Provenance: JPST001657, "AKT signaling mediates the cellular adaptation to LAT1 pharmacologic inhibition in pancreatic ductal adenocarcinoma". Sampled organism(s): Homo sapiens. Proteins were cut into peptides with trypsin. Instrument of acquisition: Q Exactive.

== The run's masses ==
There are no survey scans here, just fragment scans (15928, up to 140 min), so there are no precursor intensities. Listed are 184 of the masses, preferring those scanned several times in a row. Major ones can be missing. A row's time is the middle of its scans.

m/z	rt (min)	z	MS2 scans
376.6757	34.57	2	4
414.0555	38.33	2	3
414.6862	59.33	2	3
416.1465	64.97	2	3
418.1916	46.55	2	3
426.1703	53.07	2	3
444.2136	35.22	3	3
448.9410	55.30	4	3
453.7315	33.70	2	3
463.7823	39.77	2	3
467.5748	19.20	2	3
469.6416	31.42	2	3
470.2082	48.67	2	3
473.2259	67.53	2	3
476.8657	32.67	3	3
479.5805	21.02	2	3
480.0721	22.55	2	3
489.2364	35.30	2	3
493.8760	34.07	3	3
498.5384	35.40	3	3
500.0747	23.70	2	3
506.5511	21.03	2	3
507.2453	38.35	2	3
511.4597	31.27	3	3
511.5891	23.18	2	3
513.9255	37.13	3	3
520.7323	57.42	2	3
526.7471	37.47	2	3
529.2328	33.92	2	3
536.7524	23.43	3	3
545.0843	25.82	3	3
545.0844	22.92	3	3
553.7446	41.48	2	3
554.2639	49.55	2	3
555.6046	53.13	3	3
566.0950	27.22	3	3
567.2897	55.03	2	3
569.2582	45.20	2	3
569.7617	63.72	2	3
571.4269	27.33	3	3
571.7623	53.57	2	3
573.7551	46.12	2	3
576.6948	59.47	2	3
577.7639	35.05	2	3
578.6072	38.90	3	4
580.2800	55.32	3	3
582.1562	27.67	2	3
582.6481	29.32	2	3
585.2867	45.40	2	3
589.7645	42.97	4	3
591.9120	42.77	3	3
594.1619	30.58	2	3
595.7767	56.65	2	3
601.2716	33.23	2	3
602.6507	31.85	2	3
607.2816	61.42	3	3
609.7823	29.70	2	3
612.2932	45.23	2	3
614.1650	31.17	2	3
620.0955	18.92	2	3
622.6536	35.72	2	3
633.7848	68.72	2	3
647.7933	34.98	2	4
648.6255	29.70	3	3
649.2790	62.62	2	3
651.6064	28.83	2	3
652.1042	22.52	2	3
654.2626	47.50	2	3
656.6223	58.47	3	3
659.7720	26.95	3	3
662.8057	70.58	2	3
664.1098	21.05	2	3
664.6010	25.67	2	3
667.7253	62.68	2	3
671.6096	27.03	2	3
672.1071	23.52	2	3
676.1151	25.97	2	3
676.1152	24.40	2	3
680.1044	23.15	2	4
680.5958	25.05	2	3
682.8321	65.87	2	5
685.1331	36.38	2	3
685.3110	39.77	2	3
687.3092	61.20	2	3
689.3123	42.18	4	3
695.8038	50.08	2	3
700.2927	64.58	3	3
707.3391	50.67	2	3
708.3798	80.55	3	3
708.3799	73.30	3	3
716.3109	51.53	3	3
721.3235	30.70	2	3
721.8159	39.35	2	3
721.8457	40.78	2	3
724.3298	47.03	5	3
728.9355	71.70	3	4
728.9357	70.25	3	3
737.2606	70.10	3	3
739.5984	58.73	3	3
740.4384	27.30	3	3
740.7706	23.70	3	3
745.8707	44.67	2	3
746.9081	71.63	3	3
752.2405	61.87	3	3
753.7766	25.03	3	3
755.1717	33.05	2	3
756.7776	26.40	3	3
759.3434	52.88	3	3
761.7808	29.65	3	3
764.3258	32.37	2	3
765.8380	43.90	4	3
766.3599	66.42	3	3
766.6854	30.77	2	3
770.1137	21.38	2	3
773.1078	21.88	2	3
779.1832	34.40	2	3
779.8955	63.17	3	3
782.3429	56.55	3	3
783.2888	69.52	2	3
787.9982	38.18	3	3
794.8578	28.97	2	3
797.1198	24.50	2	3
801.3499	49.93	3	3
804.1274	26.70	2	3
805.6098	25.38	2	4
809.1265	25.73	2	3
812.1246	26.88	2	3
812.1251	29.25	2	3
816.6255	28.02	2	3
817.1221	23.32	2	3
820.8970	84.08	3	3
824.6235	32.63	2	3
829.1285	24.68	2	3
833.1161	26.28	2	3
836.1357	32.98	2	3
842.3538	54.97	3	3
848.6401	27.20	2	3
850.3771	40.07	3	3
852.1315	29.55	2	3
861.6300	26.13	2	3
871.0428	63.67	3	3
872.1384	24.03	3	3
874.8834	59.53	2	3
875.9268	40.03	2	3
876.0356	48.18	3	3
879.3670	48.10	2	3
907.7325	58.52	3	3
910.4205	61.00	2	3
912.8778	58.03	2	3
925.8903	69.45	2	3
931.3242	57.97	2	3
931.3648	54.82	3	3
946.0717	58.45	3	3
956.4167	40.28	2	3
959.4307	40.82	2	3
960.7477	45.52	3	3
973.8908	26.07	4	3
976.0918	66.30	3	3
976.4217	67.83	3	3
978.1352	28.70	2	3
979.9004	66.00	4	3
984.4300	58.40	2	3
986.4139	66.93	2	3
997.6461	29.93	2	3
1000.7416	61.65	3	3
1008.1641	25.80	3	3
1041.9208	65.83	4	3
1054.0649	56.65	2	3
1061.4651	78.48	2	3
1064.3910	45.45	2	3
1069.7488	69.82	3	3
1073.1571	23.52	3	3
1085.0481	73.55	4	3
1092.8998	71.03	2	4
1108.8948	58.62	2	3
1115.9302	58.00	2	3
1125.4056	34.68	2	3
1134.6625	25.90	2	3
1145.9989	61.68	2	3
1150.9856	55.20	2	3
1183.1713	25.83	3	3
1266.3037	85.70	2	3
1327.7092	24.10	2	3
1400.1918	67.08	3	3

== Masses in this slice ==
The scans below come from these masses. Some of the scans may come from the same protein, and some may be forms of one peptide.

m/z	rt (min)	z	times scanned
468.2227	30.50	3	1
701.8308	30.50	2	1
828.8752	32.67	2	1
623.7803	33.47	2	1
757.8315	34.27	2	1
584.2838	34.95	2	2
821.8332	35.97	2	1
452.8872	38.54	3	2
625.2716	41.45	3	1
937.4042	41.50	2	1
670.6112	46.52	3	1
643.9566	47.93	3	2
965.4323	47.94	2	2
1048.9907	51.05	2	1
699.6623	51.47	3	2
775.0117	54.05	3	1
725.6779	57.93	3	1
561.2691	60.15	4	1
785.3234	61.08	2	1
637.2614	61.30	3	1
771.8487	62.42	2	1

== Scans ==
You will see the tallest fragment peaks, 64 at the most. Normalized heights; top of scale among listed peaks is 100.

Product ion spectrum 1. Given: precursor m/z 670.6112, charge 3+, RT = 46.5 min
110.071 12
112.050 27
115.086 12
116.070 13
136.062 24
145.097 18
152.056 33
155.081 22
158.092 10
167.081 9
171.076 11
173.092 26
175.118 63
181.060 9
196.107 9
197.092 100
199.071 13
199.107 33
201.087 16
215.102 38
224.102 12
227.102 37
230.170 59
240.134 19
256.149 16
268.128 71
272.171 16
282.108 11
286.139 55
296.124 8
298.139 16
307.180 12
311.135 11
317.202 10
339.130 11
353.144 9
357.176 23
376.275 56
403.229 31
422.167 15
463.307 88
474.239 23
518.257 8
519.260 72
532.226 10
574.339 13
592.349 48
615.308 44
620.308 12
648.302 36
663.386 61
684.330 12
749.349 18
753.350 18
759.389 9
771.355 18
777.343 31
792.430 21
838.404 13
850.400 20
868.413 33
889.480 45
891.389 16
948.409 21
Peak annotations: y1 +K(tmt) = 376.275, y2 +S = 463.307, y3 +E = 592.349, y4 +A = 663.386, y5 +E = 792.430, y6 +P = 889.480, b2 +(ac)-AT = 215.102, b3 +A = 286.139, b4 +A = 357.176, y3-H2O = 574.339, b2-H2O = 197.092, b3-H2O = 268.128, int. PEA = 298.139, whole tag = 230.170
Match: (ac)-ATAAETS(ph)AS(ph)EPEAESK(tmt)
Confidence: doubtful, 35%
Not ruled out: (ac)-ATAAET(ph)S(ph)ASEPEAESK(tmt) [doubtful, 30%]; (ac)-ATAAET(ph)SAS(ph)EPEAESK(tmt) [doubtful, 30%]
Protein: Spliceosome associated factor 3, U4/U6 recycling protein (SART3, Q15020)

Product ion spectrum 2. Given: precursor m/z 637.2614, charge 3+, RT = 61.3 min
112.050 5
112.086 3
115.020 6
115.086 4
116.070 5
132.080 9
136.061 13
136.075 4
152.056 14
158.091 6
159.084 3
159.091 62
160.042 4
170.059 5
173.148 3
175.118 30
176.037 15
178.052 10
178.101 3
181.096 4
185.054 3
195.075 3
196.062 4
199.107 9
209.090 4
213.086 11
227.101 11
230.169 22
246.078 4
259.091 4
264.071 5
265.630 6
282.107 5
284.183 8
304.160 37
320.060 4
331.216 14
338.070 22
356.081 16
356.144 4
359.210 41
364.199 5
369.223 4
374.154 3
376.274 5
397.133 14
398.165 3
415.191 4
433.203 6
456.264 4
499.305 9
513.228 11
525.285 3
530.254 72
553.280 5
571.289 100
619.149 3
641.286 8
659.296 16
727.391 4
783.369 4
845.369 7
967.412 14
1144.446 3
Peak annotations: y1 +R = 175.118, y2 +E = 304.160, y3 +E = 433.203, y4 +P = 530.254, y4(2+) = 265.630, y5 +E = 659.296, y6 +W = 845.369, b1 +(tmt)-E = 359.210, b2 +P = 456.264, b3 +D = 571.289, b5 +PD = 783.369, y1-NH3 = 158.091, y3-H2O = 415.191, y4-NH3 = 513.228, y5-H2O = 641.286, y9-H3PO4 = 1144.446, b3-H2O = 553.280, b7-H3PO4 = 967.412, a1 = 331.216, int. EP-CO = 199.107, int. EP-H2O = 209.090, int. PD = 213.086, int. EP = 227.101, int. EE = 259.091, int. EPE = 356.144, immonium R-NH3 = 112.086, immonium W = 159.091, whole tag = 230.169
Match: (tmt)-EPDPDS(ph)DWEPEER
Confidence: confident, 99%
Protein: Neugrin (NGRN, Q9NPE2)

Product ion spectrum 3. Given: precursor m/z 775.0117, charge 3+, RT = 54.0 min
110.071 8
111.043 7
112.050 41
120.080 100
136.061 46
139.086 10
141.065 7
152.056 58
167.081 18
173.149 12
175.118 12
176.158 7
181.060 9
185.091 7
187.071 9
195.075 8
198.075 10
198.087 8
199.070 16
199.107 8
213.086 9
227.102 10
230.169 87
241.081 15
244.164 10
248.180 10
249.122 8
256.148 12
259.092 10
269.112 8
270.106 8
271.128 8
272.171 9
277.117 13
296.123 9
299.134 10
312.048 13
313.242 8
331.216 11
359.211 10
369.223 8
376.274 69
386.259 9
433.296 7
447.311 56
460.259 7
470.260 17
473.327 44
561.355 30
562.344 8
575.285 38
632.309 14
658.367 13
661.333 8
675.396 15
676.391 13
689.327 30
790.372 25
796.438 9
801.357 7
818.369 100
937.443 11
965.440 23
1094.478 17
Peak annotations: y1 +K(tmt) = 376.274, y2 +A = 447.311, y3 +N = 561.355, y4 +N = 675.396, b1 +(tmt)-T = 331.216, b2 +E = 460.259, b3 +D = 575.285, b4 +G = 632.309, b5 +G = 689.327, b6 +E = 818.369, b7 +F = 965.440, b8 +E = 1094.478, y4-NH3 = 658.367, a5 = 661.333, a6 = 790.372, a7 = 937.443, int. GE = 187.071, int. EE-H2O = 241.081, int. EF-CO = 249.122, int. EE = 259.092, int. EF = 277.117, immonium F = 120.080, whole tag = 230.169
Match: (tmt)-TEDGGEFEEGAS(ph)ENNAK(tmt) at M+1
Confidence: confident, 98%
Protein: 17S U2 SnRNP complex component HTATSF1 (HTATSF1, O43719)

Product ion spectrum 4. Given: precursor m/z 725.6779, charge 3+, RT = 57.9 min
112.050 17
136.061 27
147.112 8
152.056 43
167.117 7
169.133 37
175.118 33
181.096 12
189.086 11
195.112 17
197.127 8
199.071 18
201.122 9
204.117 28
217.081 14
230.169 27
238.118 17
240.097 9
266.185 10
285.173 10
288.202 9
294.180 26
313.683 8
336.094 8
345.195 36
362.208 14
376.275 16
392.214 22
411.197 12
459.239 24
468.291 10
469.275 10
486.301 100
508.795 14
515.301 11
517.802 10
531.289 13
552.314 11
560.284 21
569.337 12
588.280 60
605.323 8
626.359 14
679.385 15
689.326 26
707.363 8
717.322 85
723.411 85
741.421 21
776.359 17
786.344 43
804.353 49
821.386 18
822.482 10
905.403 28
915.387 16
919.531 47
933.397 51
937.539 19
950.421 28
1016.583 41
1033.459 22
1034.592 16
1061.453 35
Peak annotations: y1 +R = 175.118, y2 +L = 288.202, y4 +PT = 486.301, y7 +PGT(ph) = 821.386, y7(2+) = 411.197, b1 +(tmt)-D = 345.195, b2 +N = 459.239, b3 +E = 588.280, b4 +E = 717.322, b5 +S = 804.353, b6 +E = 933.397, b7 +Q = 1061.453, y4-H2O = 468.291, y4-NH3 = 469.275, y5-H3PO4 = 569.337, y5-H3PO4(2+) = 285.173, y6-H3PO4 = 626.359, y6-H3PO4(2+) = 313.683, y7-H3PO4 = 723.411, y7-H3PO4(2+) = 362.208, y8-H3PO4 = 822.482, y9-H3PO4 = 919.531, y10-H3PO4 = 1016.583, y10-H3PO4(2+) = 508.795, b5-H2O = 786.344, b6-H2O = 915.387, a3 = 560.284, a4 = 689.326, a5 = 776.359, a6 = 905.403, a7 = 1033.459, int. PP-CO = 167.117, int. PV-CO = 169.133, int. ES-CO = 189.086, int. PP = 195.112, int. PV = 197.127, int. ES-H2O = 199.071, int. ES = 217.081, int. PPV = 294.180, int. PGT(ph) = 336.094, whole tag = 230.169
Match: (tmt)-DNEESEQPPVPGT(ph)PTLR
Confidence: confident, 99%
Protein: ATP-binding cassette sub-family C member 4 (ABCC4, O15439)

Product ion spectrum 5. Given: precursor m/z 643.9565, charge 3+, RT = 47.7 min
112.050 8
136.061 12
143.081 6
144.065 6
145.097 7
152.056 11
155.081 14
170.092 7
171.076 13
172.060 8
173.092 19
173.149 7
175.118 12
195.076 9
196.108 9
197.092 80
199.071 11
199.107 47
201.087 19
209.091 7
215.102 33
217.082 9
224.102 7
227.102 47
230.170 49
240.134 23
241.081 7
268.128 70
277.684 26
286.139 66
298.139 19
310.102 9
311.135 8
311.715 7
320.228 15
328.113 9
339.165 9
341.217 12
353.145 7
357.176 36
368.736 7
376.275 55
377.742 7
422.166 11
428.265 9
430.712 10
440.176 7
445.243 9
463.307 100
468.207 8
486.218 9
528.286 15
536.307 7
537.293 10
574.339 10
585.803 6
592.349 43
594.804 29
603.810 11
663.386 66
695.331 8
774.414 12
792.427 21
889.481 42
Peak annotations: y1 +K(tmt) = 376.275, y2 +S = 463.307, y3 +E = 592.349, y4 +A = 663.386, y5 +E = 792.427, y6 +P = 889.481, y6(2+) = 445.243, b2 +(ac)-AT = 215.102, b3 +A = 286.139, b4 +A = 357.176, b5 +E = 486.218, y3-H2O = 574.339, y5-H2O = 774.414, b2-H2O = 197.092, b3-H2O = 268.128, b4-H2O = 339.165, b5-H2O = 468.207, int. AA = 143.081, int. TA-CO = 145.097, int. TA-H2O = 155.081, int. TA = 173.092, int. SE-H2O = 199.071, int. EP-CO = 199.107, int. AE = 201.087, int. EP-H2O = 209.091, int. SE = 217.082, int. EP = 227.102, int. PEA = 298.139, whole tag = 230.170
Match: (ac)-ATAAETS(ph)ASEPEAESK(tmt)
Confidence: tentative, 40%
Not ruled out: (ac)-ATAAETSAS(ph)EPEAESK(tmt) [doubtful, 30%]; (ac)-ATAAET(ph)SASEPEAESK(tmt) [doubtful, 25%]
Protein: Spliceosome associated factor 3, U4/U6 recycling protein (SART3, Q15020)

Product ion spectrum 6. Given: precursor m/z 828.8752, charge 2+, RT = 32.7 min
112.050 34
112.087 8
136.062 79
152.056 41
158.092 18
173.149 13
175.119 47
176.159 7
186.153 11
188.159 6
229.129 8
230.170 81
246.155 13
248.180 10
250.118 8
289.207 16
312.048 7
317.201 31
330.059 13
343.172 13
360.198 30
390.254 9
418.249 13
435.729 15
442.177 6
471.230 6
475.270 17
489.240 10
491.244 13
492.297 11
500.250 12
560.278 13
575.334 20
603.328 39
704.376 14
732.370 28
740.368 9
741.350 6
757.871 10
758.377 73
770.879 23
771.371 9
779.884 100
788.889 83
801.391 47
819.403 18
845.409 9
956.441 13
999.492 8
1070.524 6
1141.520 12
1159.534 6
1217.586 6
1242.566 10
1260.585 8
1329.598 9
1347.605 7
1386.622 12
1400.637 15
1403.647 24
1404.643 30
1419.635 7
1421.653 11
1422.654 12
Peak annotations: y1 +R = 175.119, y2 +A = 246.155, y3 +N = 360.198, y4 +E = 489.240, y5 +A = 560.278, y7 +PT = 758.377, b1 +(tmt)-S = 317.201, b2 +T = 418.249, b3 +G = 475.270, b4 +Q = 603.328, b5 +E = 732.370, y1-NH3 = 158.092, y2-NH3 = 229.129, y3-NH3 = 343.172, y4-H2O = 471.230, y7-H2O = 740.368, y7-NH3 = 741.350, y9-H3PO4 = 956.441, y11-H3PO4 = 1141.520, y12-H3PO4 = 1242.566, b6-H3PO4 = 801.391, b8-H3PO4 = 999.492, b9-H3PO4 = 1070.524, a1 = 289.207, a2 = 390.254, a4 = 575.334, a5 = 704.376, p-H3PO4(2+) = 779.884, immonium R-NH3 = 112.087, whole tag = 230.170
Match: (tmt)-STGQES(ph)PTAENAR
Confidence: fairly confident, 95%
Protein: Ribosomal biogenesis protein LAS1L (LAS1L, Q9Y4W2)

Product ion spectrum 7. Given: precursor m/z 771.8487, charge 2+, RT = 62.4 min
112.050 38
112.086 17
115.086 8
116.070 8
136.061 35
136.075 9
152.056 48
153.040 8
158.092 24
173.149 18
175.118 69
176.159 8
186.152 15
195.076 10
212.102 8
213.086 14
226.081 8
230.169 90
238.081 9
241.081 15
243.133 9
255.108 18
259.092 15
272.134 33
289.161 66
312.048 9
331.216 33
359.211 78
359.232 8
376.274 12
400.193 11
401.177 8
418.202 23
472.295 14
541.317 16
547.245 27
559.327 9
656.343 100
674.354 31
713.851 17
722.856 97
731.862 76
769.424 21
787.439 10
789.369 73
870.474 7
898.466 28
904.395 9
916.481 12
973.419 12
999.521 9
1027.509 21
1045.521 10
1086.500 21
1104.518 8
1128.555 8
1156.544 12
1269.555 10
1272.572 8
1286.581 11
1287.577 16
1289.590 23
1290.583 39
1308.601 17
Peak annotations: y1 +R = 175.118, y2 +N = 289.161, y3 +E = 418.202, y4 +E = 547.245, y6 +LE = 789.369, y7 +D = 904.395, b1 +(tmt)-E = 359.211, b2 +L = 472.295, y1-NH3 = 158.092, y2-NH3 = 272.134, y3-H2O = 400.193, y3-NH3 = 401.177, y8-H3PO4 = 973.419, y9-H3PO4 = 1086.500, b3-H3PO4 = 541.317, b4-H3PO4 = 656.343, b5-H3PO4 = 769.424, b6-H3PO4 = 898.466, b7-H3PO4 = 1027.509, b8-H3PO4 = 1156.544, a1 = 331.216, p-H3PO4(2+) = 722.856, int. EE-H2O = 241.081, int. LE = 243.133, int. EE = 259.092, immonium R-NH3 = 112.086, whole tag = 230.169
Match: (tmt)-ELS(ph)DLEEENR
Confidence: confident, 99%
Protein: Cytospin-B (SPECC1, Q5M775)

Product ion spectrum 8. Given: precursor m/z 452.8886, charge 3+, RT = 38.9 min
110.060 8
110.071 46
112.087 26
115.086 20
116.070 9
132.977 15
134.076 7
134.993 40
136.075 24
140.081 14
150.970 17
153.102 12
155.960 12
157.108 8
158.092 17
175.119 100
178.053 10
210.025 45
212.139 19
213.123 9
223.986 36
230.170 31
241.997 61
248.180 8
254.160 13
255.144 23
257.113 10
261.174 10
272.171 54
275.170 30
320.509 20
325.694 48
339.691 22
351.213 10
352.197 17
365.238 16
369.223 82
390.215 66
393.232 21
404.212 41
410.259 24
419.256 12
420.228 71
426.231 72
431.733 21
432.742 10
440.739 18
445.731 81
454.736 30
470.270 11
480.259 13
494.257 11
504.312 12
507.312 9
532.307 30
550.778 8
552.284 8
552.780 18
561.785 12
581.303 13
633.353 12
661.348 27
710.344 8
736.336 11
Peak annotations: y1 +R = 175.119, y2 +P = 272.171, y3 +P = 369.223, b1 +(tmt)-Y = 393.232, b2(2+) +R = 275.170, b3(2+) +E = 339.691, b4(2+) +E = 404.212, y1-H2O = 157.108, y1-NH3 = 158.092, y2-H2O = 254.160, y2-NH3 = 255.144, y3-H2O = 351.213, y3-NH3 = 352.197, y5-H3PO4 = 581.303, y6-H3PO4 = 710.344, b2-NH3 = 532.307, b3-NH3 = 661.348, b5-H3PO4(2+) = 445.731, b6-H3PO4(2+) = 494.257, a1 = 365.238, p-H3PO4(3+) = 420.228, immonium R-NH3 = 112.087, immonium Y = 136.075, whole tag = 230.170
Match: (tmt)-YREET(ph)PPR
Confidence: confident, 99%
Protein: Histone-lysine N-methyltransferase SETDB2 (SETDB2, Q96T68)

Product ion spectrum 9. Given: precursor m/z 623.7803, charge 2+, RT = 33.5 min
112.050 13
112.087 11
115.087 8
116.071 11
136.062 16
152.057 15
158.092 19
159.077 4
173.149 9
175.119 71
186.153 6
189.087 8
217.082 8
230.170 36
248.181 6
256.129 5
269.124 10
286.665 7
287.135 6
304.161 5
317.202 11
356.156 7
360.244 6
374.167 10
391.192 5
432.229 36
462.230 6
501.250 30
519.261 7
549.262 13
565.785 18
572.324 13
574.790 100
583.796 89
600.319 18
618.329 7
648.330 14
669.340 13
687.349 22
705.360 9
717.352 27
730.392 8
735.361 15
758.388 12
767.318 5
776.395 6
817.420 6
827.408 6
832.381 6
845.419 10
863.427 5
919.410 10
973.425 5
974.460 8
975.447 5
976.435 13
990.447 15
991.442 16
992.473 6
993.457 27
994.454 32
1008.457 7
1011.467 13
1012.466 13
Peak annotations: y1 +R = 175.119, y2 +E = 304.161, y3 +S = 391.192, y4 +A = 462.230, y5 +S = 549.262, y6 +V = 648.330, b1 +(tmt)-S = 317.202, b2 +D = 432.229, y1-NH3 = 158.092, y2-NH3 = 287.135, y3-NH3 = 374.167, y7-H3PO4 = 717.352, y8-H3PO4 = 832.381, b3-H3PO4 = 501.250, b4-H3PO4 = 600.319, b5-H3PO4 = 687.349, b5-H2O = 767.318, b6-H3PO4 = 758.388, b7-H3PO4 = 845.419, b8-H3PO4 = 974.460, p-H3PO4(2+) = 574.790, int. SA = 159.077, int. SE-CO = 189.087, int. SE = 217.082, immonium R-NH3 = 112.087, whole tag = 230.170
Match: (tmt)-SDS(ph)VSASER
Confidence: fairly confident, 95%
Not ruled out: (tmt)-SDSVS(ph)ASER [doubtful, 5%]
Protein: 17S U2 SnRNP complex component HTATSF1 (HTATSF1, O43719)

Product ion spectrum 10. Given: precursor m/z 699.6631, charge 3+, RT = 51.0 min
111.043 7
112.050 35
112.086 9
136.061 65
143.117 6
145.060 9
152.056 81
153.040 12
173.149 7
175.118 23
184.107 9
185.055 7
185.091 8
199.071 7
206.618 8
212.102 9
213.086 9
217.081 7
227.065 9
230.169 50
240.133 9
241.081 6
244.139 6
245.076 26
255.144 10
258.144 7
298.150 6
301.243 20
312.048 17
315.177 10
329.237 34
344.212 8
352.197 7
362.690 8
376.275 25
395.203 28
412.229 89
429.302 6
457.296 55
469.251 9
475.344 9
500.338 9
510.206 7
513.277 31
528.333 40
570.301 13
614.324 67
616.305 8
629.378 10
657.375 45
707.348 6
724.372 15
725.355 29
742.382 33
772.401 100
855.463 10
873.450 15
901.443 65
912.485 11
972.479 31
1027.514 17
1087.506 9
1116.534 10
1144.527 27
Peak annotations: y1 +R = 175.118, y4 +PAS(ph) = 510.206, b1 +(tmt)-V = 329.237, b2 +Q = 457.296, b3 +A = 528.333, b4 +E = 657.375, b5 +D = 772.401, b6 +E = 901.443, b7 +A = 972.479, b8 +N(deam) = 1087.506, b9 +G = 1144.527, y2-H3PO4 = 244.139, y3-H3PO4 = 315.177, y4-H3PO4 = 412.229, y4-H3PO4(2+) = 206.618, y5-H3PO4 = 513.277, y6-H3PO4 = 614.324, y7-H3PO4 = 742.382, y8-H3PO4 = 855.463, y9-H3PO4 = 912.485, y10-H3PO4 = 1027.514, a1 = 301.243, a2 = 429.302, a3 = 500.338, a4 = 629.378, a6 = 873.450, a9 = 1116.534, int. ED-CO = 217.081, int. ED-H2O = 227.065, int. ED = 245.076, immonium R-NH3 = 112.086, whole tag = 230.169
Match: (tmt)-VQAEDEAN(deam)GLQTTPAS(ph)R
Confidence: fairly confident, 90%
Protein: CAP-Gly domain-containing linker protein 1 (CLIP1, P30622)

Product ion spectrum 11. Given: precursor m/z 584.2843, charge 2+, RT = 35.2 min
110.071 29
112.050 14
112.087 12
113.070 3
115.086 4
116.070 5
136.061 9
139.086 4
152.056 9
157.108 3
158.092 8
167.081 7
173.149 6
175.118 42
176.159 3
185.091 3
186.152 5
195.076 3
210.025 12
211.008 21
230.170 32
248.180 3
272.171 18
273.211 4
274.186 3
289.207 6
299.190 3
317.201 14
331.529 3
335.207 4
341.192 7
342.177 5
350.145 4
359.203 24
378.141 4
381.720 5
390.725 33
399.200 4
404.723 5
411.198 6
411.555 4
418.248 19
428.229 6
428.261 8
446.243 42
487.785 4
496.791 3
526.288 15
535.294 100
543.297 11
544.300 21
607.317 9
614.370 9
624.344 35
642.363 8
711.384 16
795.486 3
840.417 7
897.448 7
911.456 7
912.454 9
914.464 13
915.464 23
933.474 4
Peak annotations: y1 +R = 175.118, y3 +PS = 359.203, b1 +(tmt)-S = 317.201, b2 +E = 446.243, b3 +P = 543.297, b4 +V = 642.363, y1-H2O = 157.108, y1-NH3 = 158.092, y3-H2O = 341.192, y3-NH3 = 342.177, b2-H2O = 428.229, b5-H3PO4 = 711.384, a1 = 289.207, a2 = 418.248, a4 = 614.370, p-H3PO4(2+) = 535.294, int. PS-H2O = 167.081, int. PS = 185.091, immonium R-NH3 = 112.087, whole tag = 230.170
Match: (tmt)-SEPVS(ph)PSR
Confidence: confident, 99%
Protein: Myocyte-specific enhancer factor 2D (MEF2D, Q14814)

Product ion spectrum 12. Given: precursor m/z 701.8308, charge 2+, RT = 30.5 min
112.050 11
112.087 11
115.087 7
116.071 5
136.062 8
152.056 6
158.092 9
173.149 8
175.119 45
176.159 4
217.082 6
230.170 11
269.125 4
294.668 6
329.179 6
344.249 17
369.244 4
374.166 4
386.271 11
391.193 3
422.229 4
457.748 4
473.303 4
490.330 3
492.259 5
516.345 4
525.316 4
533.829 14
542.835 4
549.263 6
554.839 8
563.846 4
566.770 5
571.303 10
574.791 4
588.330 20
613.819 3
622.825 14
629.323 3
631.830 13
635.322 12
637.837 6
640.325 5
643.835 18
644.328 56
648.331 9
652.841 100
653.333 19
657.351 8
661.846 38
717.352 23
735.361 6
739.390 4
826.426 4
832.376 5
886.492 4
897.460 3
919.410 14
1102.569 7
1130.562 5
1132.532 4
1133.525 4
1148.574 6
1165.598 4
Compared with scan 9, this peptide measures about 156.10 Da heavier. Recurring here: that scan's y1, y3, y5 and y6. Moved by the same mass: scan 9's b1 to 473.303 (b2 here), b2 to 588.330 (b3 here).
Peak annotations: y1 +R = 175.119, y3 +SE = 391.193, y5 +SA = 549.263, y6 +V = 648.331, b1 +(tmt)-R = 386.271, b2 +S = 473.303, b3 +D = 588.330, y1-NH3 = 158.092, y3-NH3 = 374.166, y7-H3PO4 = 717.352, y8-H3PO4 = 832.376, y9-H3PO4 = 919.410, b3-NH3 = 571.303, b4-H3PO4 = 657.351, b6-H3PO4(2+) = 422.229, b7-H3PO4(2+) = 457.748, b9-H3PO4 = 1130.562, p-H3PO4(2+) = 652.841, int. SE = 217.082, immonium R-NH3 = 112.087, whole tag = 230.170
Match: (tmt)-RSDS(ph)VSASER
Confidence: confident, 99%
Protein: 17S U2 SnRNP complex component HTATSF1 (HTATSF1, O43719)

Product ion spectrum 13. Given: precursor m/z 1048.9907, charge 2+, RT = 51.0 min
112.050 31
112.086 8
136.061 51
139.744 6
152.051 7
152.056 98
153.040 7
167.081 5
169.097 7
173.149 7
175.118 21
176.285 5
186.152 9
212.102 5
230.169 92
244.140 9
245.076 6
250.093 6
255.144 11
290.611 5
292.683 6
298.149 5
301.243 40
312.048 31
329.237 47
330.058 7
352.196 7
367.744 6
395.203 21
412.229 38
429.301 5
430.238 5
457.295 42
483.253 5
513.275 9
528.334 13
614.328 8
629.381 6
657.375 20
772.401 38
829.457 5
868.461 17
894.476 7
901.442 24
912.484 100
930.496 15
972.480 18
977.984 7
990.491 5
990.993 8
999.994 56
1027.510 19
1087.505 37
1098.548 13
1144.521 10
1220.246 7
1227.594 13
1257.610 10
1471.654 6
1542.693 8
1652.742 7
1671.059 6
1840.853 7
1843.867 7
Same neutral mass as scan 10, at another charge and at about the same time. A modification may sit on another residue here, which would move the fragments between the two sites. Shared peaks include scan 10's b3, b4, b5, b6, b7, b8, b9 and y1.
Peak annotations: y1 +R = 175.118, y4 +PAS = 430.238, b1 +(tmt)-V = 329.237, b2 +Q = 457.295, b3 +A = 528.334, b4 +E = 657.375, b5 +D = 772.401, b6 +E = 901.442, b7 +A = 972.480, b8 +N(deam) = 1087.505, b9 +G = 1144.521, b10 +L = 1257.610, y2-H2O = 244.140, y4-H2O = 412.229, y5-H2O = 513.275, y6-H3PO4 = 614.328, y9-H3PO4 = 912.484, y10-H3PO4 = 1027.510, y11-H3PO4 = 1098.548, y12-H3PO4 = 1227.594, y14-H3PO4 = 1471.654, y15-H3PO4 = 1542.693, a1 = 301.243, a2 = 429.301, a4 = 629.381, p-H3PO4(2+) = 999.994, int. PA = 169.097, int. ED = 245.076, immonium R-NH3 = 112.086, whole tag = 230.169
Match: (tmt)-VQAEDEAN(deam)GLQT(ph)TPASR
Confidence: fairly confident, 90%
Protein: CAP-Gly domain-containing linker protein 1 (CLIP1, P30622)

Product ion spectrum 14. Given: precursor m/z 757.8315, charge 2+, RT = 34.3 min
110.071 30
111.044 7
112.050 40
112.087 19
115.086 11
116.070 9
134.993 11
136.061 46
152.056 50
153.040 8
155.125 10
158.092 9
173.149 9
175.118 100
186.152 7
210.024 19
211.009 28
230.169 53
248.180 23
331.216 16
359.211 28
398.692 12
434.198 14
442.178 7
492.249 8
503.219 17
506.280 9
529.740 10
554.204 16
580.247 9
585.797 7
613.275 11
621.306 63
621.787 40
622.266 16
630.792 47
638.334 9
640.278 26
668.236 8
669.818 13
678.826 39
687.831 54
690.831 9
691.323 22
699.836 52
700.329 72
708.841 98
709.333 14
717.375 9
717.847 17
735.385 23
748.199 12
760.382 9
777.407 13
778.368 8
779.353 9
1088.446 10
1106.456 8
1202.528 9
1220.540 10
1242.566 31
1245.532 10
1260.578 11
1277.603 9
Peak annotations: y1 +R = 175.118, y4 +GSD = 434.198, b1 +(tmt)-E = 359.211, b2 +F = 506.280, b3 +D = 621.306, b4 +R = 777.407, y1-NH3 = 158.092, y5-H3PO4 = 503.219, y6-H3PO4 = 640.278, y7-H3PO4(2+) = 398.692, y9-H3PO4(2+) = 529.740, b4-NH3 = 760.382, b6-H3PO4(2+) = 492.249, b9-H3PO4 = 1242.566, b9-H3PO4(2+) = 621.787, a1 = 331.216, p-H3PO4(2+) = 708.841, immonium H = 110.071, immonium R-NH3 = 112.087, whole tag = 230.169
Match: (tmt)-EFDRHS(ph)GSDR
Confidence: confident, 98%
Protein: SERPINE1 mRNA-binding protein 1 (SERBP1, Q8NC51)

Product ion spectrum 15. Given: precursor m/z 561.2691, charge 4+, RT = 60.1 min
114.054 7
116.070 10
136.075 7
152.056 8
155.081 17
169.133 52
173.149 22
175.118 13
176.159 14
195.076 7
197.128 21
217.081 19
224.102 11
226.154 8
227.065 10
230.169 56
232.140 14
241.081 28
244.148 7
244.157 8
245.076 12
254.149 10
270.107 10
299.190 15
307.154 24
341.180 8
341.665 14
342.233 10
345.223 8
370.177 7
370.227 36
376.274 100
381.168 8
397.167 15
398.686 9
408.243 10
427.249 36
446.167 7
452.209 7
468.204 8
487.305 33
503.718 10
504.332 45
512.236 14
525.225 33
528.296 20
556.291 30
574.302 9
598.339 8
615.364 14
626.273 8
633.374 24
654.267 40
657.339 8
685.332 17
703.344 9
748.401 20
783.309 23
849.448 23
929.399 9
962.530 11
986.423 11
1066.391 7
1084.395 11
Peak annotations: y1 +K(tmt) = 376.274, y2 +Q = 504.332, y3 +E = 633.374, y4 +D = 748.401, y5 +T = 849.448, y6 +L = 962.530, b1 +(tmt)-S(ph) = 397.167, b2 +A = 468.204, b3 +G = 525.225, b4 +E = 654.267, b5 +E = 783.309, b8 +EDG = 1084.395, y2-NH3 = 487.305, y2-NH3(2+) = 244.157, y3-H2O = 615.364, y10-NH3(2+) = 657.339, b2-H3PO4 = 370.227, b3-H3PO4 = 427.249, b4-H3PO4 = 556.291, b5-H3PO4 = 685.332, b7-H3PO4 = 929.399, b8-H3PO4 = 986.423, b8-H2O = 1066.391, a4 = 626.273, int. GP = 155.081, int. PV-CO = 169.133, int. PV = 197.128, int. TD = 217.081, int. ED-H2O = 227.065, int. ED = 245.076, int. GPV = 254.149, int. DGP = 270.107, whole tag = 230.169
Match: (tmt)-S(ph)AGEEEDGPVLTDEQK(tmt)
Confidence: confident, 99%
Protein: ADP-ribosylation factor-like protein 6-interacting protein 4 (ARL6IP4, Q66PJ3)

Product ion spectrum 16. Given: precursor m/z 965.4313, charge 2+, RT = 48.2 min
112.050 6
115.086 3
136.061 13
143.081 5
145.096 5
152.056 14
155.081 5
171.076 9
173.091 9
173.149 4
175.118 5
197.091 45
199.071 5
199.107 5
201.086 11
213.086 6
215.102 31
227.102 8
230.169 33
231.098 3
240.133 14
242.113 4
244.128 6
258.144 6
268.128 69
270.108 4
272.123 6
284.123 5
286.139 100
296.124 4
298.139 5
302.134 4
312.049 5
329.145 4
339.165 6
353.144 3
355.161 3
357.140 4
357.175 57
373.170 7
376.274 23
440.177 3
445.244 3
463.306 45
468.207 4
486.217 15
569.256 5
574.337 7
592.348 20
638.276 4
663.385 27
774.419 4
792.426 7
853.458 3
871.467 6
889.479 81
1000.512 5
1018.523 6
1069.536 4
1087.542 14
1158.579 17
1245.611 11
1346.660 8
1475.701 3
Peak annotations: y1 +K(tmt) = 376.274, y2 +S = 463.306, y3 +E = 592.348, y4 +A = 663.385, y5 +E = 792.426, y6 +P = 889.479, y7 +E = 1018.523, b2 +(ac)-AT = 215.102, b3 +A = 286.139, b4 +A = 357.175, b5 +E = 486.217, y3-H2O = 574.337, y5-H2O = 774.419, y6-H2O = 871.467, y7-H2O = 1000.512, y8-H3PO4 = 1087.542, y9-H3PO4 = 1158.579, y10-H3PO4 = 1245.611, y11-H3PO4 = 1346.660, y12-H3PO4 = 1475.701, b2-H2O = 197.091, b3-H2O = 268.128, b4-H2O = 339.165, b5-H2O = 468.207, b6-H2O = 569.256, a3 = 258.144, int. AA-CO = 115.086, int. AA = 143.081, int. TA-CO = 145.096, int. TA-H2O = 155.081, int. TA = 173.091, int. EP-CO = 199.107, int. AE = 201.086, int. ET-H2O = 213.086, int. EP = 227.102, int. ET = 231.098, int. TAA = 244.128, int. AAE = 272.123, int. AET-H2O = 284.123, int. PEA = 298.139, int. AET = 302.134, int. TAAE = 373.170, whole tag = 230.169
Match: (ac)-ATAAETSAS(ph)EPEAESK(tmt)
Confidence: confident, 98%
Protein: Spliceosome associated factor 3, U4/U6 recycling protein (SART3, Q15020)

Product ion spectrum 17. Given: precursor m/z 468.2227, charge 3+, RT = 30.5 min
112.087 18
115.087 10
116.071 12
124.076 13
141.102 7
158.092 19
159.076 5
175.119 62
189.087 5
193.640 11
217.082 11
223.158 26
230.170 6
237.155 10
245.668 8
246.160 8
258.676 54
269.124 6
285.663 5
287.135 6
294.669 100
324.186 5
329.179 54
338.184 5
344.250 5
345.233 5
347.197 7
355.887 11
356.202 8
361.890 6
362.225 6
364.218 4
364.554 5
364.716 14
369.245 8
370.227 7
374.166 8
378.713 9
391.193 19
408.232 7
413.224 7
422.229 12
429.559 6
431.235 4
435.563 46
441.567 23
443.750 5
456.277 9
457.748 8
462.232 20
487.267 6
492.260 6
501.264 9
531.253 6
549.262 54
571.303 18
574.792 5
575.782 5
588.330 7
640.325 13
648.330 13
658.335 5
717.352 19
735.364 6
The same neutral mass as scan 12, at another charge and at about the same time. Recurring here: scan 12's b3, y1, y3, y5 and y6.
Peak annotations: y1 +R = 175.119, y3 +SE = 391.193, y4 +A = 462.232, y5 +S = 549.262, y6 +V = 648.330, b1(2+) +(tmt)-R = 193.640, b2(2+) +S = 237.155, b3 +D = 588.330, b3(2+) = 294.669, y1-NH3 = 158.092, y2-NH3 = 287.135, y3-NH3 = 374.166, y5-H2O = 531.253, y7-H3PO4 = 717.352, b2-NH3 = 456.277, b3-NH3 = 571.303, b3-H2O(2+) = 285.663, b4-H3PO4(2+) = 329.179, b5-H3PO4(2+) = 378.713, b6-H3PO4(2+) = 422.229, b7-H3PO4(2+) = 457.748, b8-H3PO4(2+) = 501.264, p-H3PO4(3+) = 435.563, int. SA = 159.076, int. SE-CO = 189.087, int. SE = 217.082, immonium R-NH3 = 112.087, whole tag = 230.170
Match: (tmt)-RSDS(ph)VSASER
Confidence: confident, 99%
Protein: 17S U2 SnRNP complex component HTATSF1 (HTATSF1, O43719)

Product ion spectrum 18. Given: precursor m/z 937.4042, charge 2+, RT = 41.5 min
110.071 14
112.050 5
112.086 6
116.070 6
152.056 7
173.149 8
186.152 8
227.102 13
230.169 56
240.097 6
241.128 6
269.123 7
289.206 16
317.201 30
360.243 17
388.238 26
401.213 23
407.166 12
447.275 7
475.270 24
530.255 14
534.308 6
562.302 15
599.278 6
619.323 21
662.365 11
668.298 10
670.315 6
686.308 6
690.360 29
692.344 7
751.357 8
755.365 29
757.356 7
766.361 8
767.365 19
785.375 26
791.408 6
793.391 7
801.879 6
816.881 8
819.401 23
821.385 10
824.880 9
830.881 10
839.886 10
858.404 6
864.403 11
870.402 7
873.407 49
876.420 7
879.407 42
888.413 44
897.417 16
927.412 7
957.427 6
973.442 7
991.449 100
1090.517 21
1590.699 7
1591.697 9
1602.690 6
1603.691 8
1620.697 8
Peak annotations: y1 +P = 116.070, y3 +RE = 401.213, y4 +E = 530.255, b1 +(tmt)-S = 317.201, b2 +A = 388.238, b3 +S = 475.270, b4 +S = 562.302, b5 +G = 619.323, b6 +A = 690.360, b7 +E = 819.401, b8 +G = 876.420, b9 +D = 991.449, b10 +V = 1090.517, y2-H2O = 227.102, y5-H3PO4 = 599.278, y6-H3PO4 = 686.308, y7-H3PO4 = 785.375, y9-H3PO4 = 957.427, b8-H2O = 858.404, b9-H2O = 973.442, b14-H3PO4(2+) = 766.361, b15-H3PO4(2+) = 830.881, a1 = 289.206, a2 = 360.243, a3 = 447.275, a4 = 534.308, a6 = 662.365, a7 = 791.408, p-H3PO4(2+) = 888.413, immonium R-NH3 = 112.086, whole tag = 230.169
Match: (tmt)-SASSGAEGDVSS(ph)EREP
Confidence: fairly confident, 90%
Not ruled out: (tmt)-SASSGAEGDVS(ph)SEREP [doubtful, 10%]
Protein: D-aminoacyl-tRNA deacylase 1 (DTD1, Q8TEA8)

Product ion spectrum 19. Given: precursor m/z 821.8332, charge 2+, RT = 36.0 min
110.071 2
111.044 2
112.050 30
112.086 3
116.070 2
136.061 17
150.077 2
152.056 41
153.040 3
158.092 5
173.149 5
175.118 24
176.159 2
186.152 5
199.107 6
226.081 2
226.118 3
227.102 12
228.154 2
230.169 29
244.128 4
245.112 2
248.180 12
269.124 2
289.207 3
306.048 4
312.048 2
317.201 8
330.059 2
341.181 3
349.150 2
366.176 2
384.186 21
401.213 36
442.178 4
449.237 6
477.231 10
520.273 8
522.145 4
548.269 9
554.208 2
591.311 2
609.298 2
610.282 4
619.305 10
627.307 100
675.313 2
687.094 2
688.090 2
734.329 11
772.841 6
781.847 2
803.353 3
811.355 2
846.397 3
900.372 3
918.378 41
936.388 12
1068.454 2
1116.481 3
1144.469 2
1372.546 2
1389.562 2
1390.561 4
Peak annotations: y1 +R = 175.118, y3 +PE = 401.213, y5 +PE = 627.307, b1 +(tmt)-S = 317.201, b2 +C(cam) = 477.231, b3 +A = 548.269, b4 +A = 619.305, b5 +D = 734.329, y1-NH3 = 158.092, y3-NH3 = 384.186, y5-H2O = 609.298, y5-NH3 = 610.282, y7-H3PO4 = 811.355, y10-H3PO4 = 1068.454, b6-H3PO4 = 803.353, b7-H3PO4 = 918.378, b9-H3PO4 = 1144.469, a1 = 289.207, a2 = 449.237, a3 = 520.273, a4 = 591.311, p-H3PO4(2+) = 772.841, int. PE-CO = 199.107, int. PE = 227.102, immonium R-NH3 = 112.086, whole tag = 230.169
Match: (tmt)-SC(cam)AADS(ph)DPEPER
Confidence: confident, 99%
Protein: T-box transcription factor TBX2 (TBX2, Q13207)

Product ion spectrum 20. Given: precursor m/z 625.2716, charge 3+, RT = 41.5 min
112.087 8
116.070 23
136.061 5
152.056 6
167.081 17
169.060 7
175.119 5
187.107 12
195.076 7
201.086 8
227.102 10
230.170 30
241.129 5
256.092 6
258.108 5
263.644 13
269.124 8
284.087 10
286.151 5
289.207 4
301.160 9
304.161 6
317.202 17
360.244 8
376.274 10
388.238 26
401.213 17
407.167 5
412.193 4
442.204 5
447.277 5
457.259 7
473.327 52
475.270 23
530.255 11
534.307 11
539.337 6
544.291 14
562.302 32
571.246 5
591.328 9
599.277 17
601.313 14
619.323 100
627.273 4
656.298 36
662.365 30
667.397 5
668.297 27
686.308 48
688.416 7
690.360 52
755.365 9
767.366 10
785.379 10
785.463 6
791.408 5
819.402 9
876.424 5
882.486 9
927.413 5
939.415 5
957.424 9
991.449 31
Same neutral mass as scan 18, at another charge and at about the same time. Shared peaks include that scan's b5, b6, b7, b8, b9, y1, y3 and y4.
Peak annotations: y1 +P = 116.070, y3 +RE = 401.213, y4 +E = 530.255, b1 +(tmt)-S = 317.202, b2 +A = 388.238, b3 +S = 475.270, b4 +S = 562.302, b5 +G = 619.323, b6 +A = 690.360, b7 +E = 819.402, b8 +G = 876.424, b9 +D = 991.449, y2-H2O = 227.102, y5-H3PO4 = 599.277, y6-H3PO4 = 686.308, y7-H3PO4 = 785.379, y9-H3PO4 = 957.424, b3-H2O = 457.259, b4-H2O = 544.291, b5-H2O = 601.313, a1 = 289.207, a2 = 360.244, a3 = 447.277, a4 = 534.307, a5 = 591.328, a6 = 662.365, a7 = 791.408, int. VS = 187.107, int. AE = 201.086, int. GAE = 258.108, int. ER = 286.151, immonium R-NH3 = 112.087, whole tag = 230.170
Match: (tmt)-SASSGAEGDVSS(ph)EREP
Confidence: fairly confident, 90%
Not ruled out: (tmt)-SASSGAEGDVS(ph)SEREP [doubtful, 10%]
Protein: D-aminoacyl-tRNA deacylase 1 (DTD1, Q8TEA8)

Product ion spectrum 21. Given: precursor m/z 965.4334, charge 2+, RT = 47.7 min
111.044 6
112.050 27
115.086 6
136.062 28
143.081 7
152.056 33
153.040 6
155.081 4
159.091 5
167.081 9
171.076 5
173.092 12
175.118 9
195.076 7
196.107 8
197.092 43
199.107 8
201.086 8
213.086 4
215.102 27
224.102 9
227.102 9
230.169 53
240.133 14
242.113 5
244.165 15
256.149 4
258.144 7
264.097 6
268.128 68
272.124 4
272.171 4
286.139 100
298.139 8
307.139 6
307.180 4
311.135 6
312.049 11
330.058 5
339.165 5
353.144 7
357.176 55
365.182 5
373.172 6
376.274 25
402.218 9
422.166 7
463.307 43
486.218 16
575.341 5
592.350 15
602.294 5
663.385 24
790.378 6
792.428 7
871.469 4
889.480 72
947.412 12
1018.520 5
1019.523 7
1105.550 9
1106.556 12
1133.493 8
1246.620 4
The same precursor as scan 16. A modification may sit on another residue here, which would move the fragments between the two sites. Recurring here: that scan's b5, y1, y2, y3, y4, y5, y6 and y7.
Peak annotations: y1 +K(tmt) = 376.274, y2 +S = 463.307, y3 +E = 592.350, y4 +A = 663.385, y5 +E = 792.428, y6 +P = 889.480, y7 +E = 1018.520, y8 +S = 1105.550, b2 +(ac)-AT = 215.102, b3 +A = 286.139, b4 +A = 357.176, b5 +E = 486.218, y6-H2O = 871.469, b2-H2O = 197.092, b3-H2O = 268.128, b4-H2O = 339.165, a3 = 258.144, int. AA-CO = 115.086, int. AA = 143.081, int. TA-H2O = 155.081, int. TA = 173.092, int. EP-CO = 199.107, int. AE = 201.086, int. EP = 227.102, int. AAE = 272.124, int. PEA = 298.139, int. TAAE = 373.172, whole tag = 230.169, y8 13C = 1106.556
Match: (ac)-ATAAETS(ph)ASEPEAESK(tmt)
Confidence: leaning, 65%
Not ruled out: (ac)-ATAAET(ph)SASEPEAESK(tmt) [doubtful, 30%]; (ac)-ATAAETSAS(ph)EPEAESK(tmt) [doubtful, 5%]
Protein: Spliceosome associated factor 3, U4/U6 recycling protein (SART3, Q15020)

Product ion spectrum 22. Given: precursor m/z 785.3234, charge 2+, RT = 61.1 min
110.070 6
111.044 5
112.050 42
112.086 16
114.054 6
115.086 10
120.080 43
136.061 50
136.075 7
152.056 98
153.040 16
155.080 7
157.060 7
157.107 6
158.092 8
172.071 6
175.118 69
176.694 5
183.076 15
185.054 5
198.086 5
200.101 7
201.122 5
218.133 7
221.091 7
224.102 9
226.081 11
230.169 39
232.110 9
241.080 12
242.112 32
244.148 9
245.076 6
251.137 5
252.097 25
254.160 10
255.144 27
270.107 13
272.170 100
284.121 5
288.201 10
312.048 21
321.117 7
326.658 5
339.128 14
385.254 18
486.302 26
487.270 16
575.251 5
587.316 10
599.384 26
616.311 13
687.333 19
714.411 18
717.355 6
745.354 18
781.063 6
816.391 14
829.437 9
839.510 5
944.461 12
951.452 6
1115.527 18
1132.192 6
Peak annotations: y1 +R = 175.118, y2 +P = 272.170, y3 +I = 385.254, y4 +T = 486.302, y5 +L = 599.384, y6 +D = 714.411, y7 +D = 829.437, y8 +D = 944.461, y10 +GN = 1115.527, b1 +(ac)-A = 114.054, y1-H2O = 157.107, y1-NH3 = 158.092, y2-H2O = 254.160, y2-NH3 = 255.144, b2-H3PO4 = 183.076, b3-H3PO4 = 270.107, immonium R-NH3 = 112.086
Match: (ac)-AS(ph)SSGNDDDLTIPR
Confidence: tentative, 55%
Not ruled out: (ac)-ASS(ph)SGNDDDLTIPR [doubtful, 20%]; (ac)-ASSS(ph)GNDDDLTIPR [doubtful, 20%]
Protein: Protein Dr1 (DR1, Q01658)

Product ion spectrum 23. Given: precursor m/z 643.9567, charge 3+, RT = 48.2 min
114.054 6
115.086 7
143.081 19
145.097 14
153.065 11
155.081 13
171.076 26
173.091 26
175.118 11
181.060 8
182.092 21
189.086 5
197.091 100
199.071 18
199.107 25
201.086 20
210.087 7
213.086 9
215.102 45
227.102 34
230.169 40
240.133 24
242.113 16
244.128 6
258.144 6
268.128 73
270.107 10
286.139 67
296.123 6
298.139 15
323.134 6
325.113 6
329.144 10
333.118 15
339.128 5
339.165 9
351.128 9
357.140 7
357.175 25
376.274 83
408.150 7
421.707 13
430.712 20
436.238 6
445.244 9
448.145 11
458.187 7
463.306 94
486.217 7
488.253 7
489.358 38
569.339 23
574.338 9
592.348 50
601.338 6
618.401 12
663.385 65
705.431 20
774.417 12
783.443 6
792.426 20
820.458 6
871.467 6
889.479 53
Peak annotations: y1 +K(tmt) = 376.274, y2 +S = 463.306, y3 +E = 592.348, y4 +A = 663.385, y5 +E = 792.426, y6 +P = 889.479, y6(2+) = 445.244, b1 +(ac)-A = 114.054, b2 +T = 215.102, b3 +A = 286.139, b4 +A = 357.175, b5 +E = 486.217, y3-H2O = 574.338, y5-H2O = 774.417, y6-H2O = 871.467, y6-H2O(2+) = 436.238, b2-H2O = 197.091, b3-H2O = 268.128, b4-H2O = 339.165, a3 = 258.144, int. AA-CO = 115.086, int. AA = 143.081, int. TA-CO = 145.097, int. TA-H2O = 155.081, int. TS-H2O = 171.076, int. TA = 173.091, int. TS = 189.086, int. EP-CO = 199.107, int. AE = 201.086, int. EP = 227.102, int. TAA = 244.128, int. PEA = 298.139, whole tag = 230.169
Match: (ac)-ATAAETSAS(ph)EPEAESK(tmt)
Confidence: doubtful, 35%
Not ruled out: (ac)-ATAAETS(ph)ASEPEAESK(tmt) [doubtful, 35%]; (ac)-ATAAET(ph)SASEPEAESK(tmt) [doubtful, 25%]
Protein: Spliceosome associated factor 3, U4/U6 recycling protein (SART3, Q15020)

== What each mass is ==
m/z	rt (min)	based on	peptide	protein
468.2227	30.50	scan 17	(tmt)-RSDS(ph)VSASER	HTATSF1
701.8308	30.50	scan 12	(tmt)-RSDS(ph)VSASER	HTATSF1
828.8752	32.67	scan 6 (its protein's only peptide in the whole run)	(tmt)-STGQES(ph)PTAENAR	LAS1L (rests on one peptide)
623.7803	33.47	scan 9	(tmt)-SDS(ph)VSASER (site uncertain)	HTATSF1
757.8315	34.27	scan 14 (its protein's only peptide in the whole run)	(tmt)-EFDRHS(ph)GSDR	SERBP1 (rests on one peptide)
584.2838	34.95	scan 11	(tmt)-SEPVS(ph)PSR	MEF2D
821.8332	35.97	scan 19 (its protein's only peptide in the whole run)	(tmt)-SC(cam)AADS(ph)DPEPER	TBX2 (rests on one peptide)
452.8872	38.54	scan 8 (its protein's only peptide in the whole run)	(tmt)-YREET(ph)PPR	SETDB2 (rests on one peptide)
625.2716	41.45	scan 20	(tmt)-SASSGAEGDVSS(ph)EREP (site uncertain)	DTD1
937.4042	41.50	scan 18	(tmt)-SASSGAEGDVSS(ph)EREP (site uncertain)	DTD1
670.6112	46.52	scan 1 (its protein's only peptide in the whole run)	(ac)-ATAAETS(ph)AS(ph)EPEAESK(tmt) (site uncertain)	SART3 (rests on one peptide)
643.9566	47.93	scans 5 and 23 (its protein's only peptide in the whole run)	(ac)-ATAAETS(ph)ASEPEAESK(tmt) (site uncertain)	SART3 (rests on one peptide)
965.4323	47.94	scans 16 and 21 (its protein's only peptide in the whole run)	(ac)-ATAAETSAS(ph)EPEAESK(tmt)	SART3 (rests on one peptide)
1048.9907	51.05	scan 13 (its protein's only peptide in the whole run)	(tmt)-VQAEDEAN(deam)GLQT(ph)TPASR	CLIP1 (rests on one peptide)
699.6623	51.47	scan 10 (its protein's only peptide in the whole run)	(tmt)-VQAEDEAN(deam)GLQTTPAS(ph)R	CLIP1 (rests on one peptide)
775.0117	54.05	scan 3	(tmt)-TEDGGEFEEGAS(ph)ENNAK(tmt) at M+1	HTATSF1
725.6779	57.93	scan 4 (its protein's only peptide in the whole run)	(tmt)-DNEESEQPPVPGT(ph)PTLR	ABCC4 (rests on one peptide)
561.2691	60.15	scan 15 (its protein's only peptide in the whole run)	(tmt)-S(ph)AGEEEDGPVLTDEQK(tmt)	ARL6IP4 (rests on one peptide)
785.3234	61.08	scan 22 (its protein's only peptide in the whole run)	(ac)-AS(ph)SSGNDDDLTIPR (site uncertain)	DR1 (rests on one peptide)
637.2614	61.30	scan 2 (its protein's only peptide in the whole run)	(tmt)-EPDPDS(ph)DWEPEER	NGRN (rests on one peptide)
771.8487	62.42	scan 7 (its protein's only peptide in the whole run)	(tmt)-ELS(ph)DLEEENR	SPECC1 (rests on one peptide)

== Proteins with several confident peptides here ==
- Scans 3, 9, 12 and 17: 3 peptides of 17S U2 SnRNP complex component HTATSF1 (HTATSF1, O43719). These scans cover residues 384-393 and 434-450 of its 755 residues.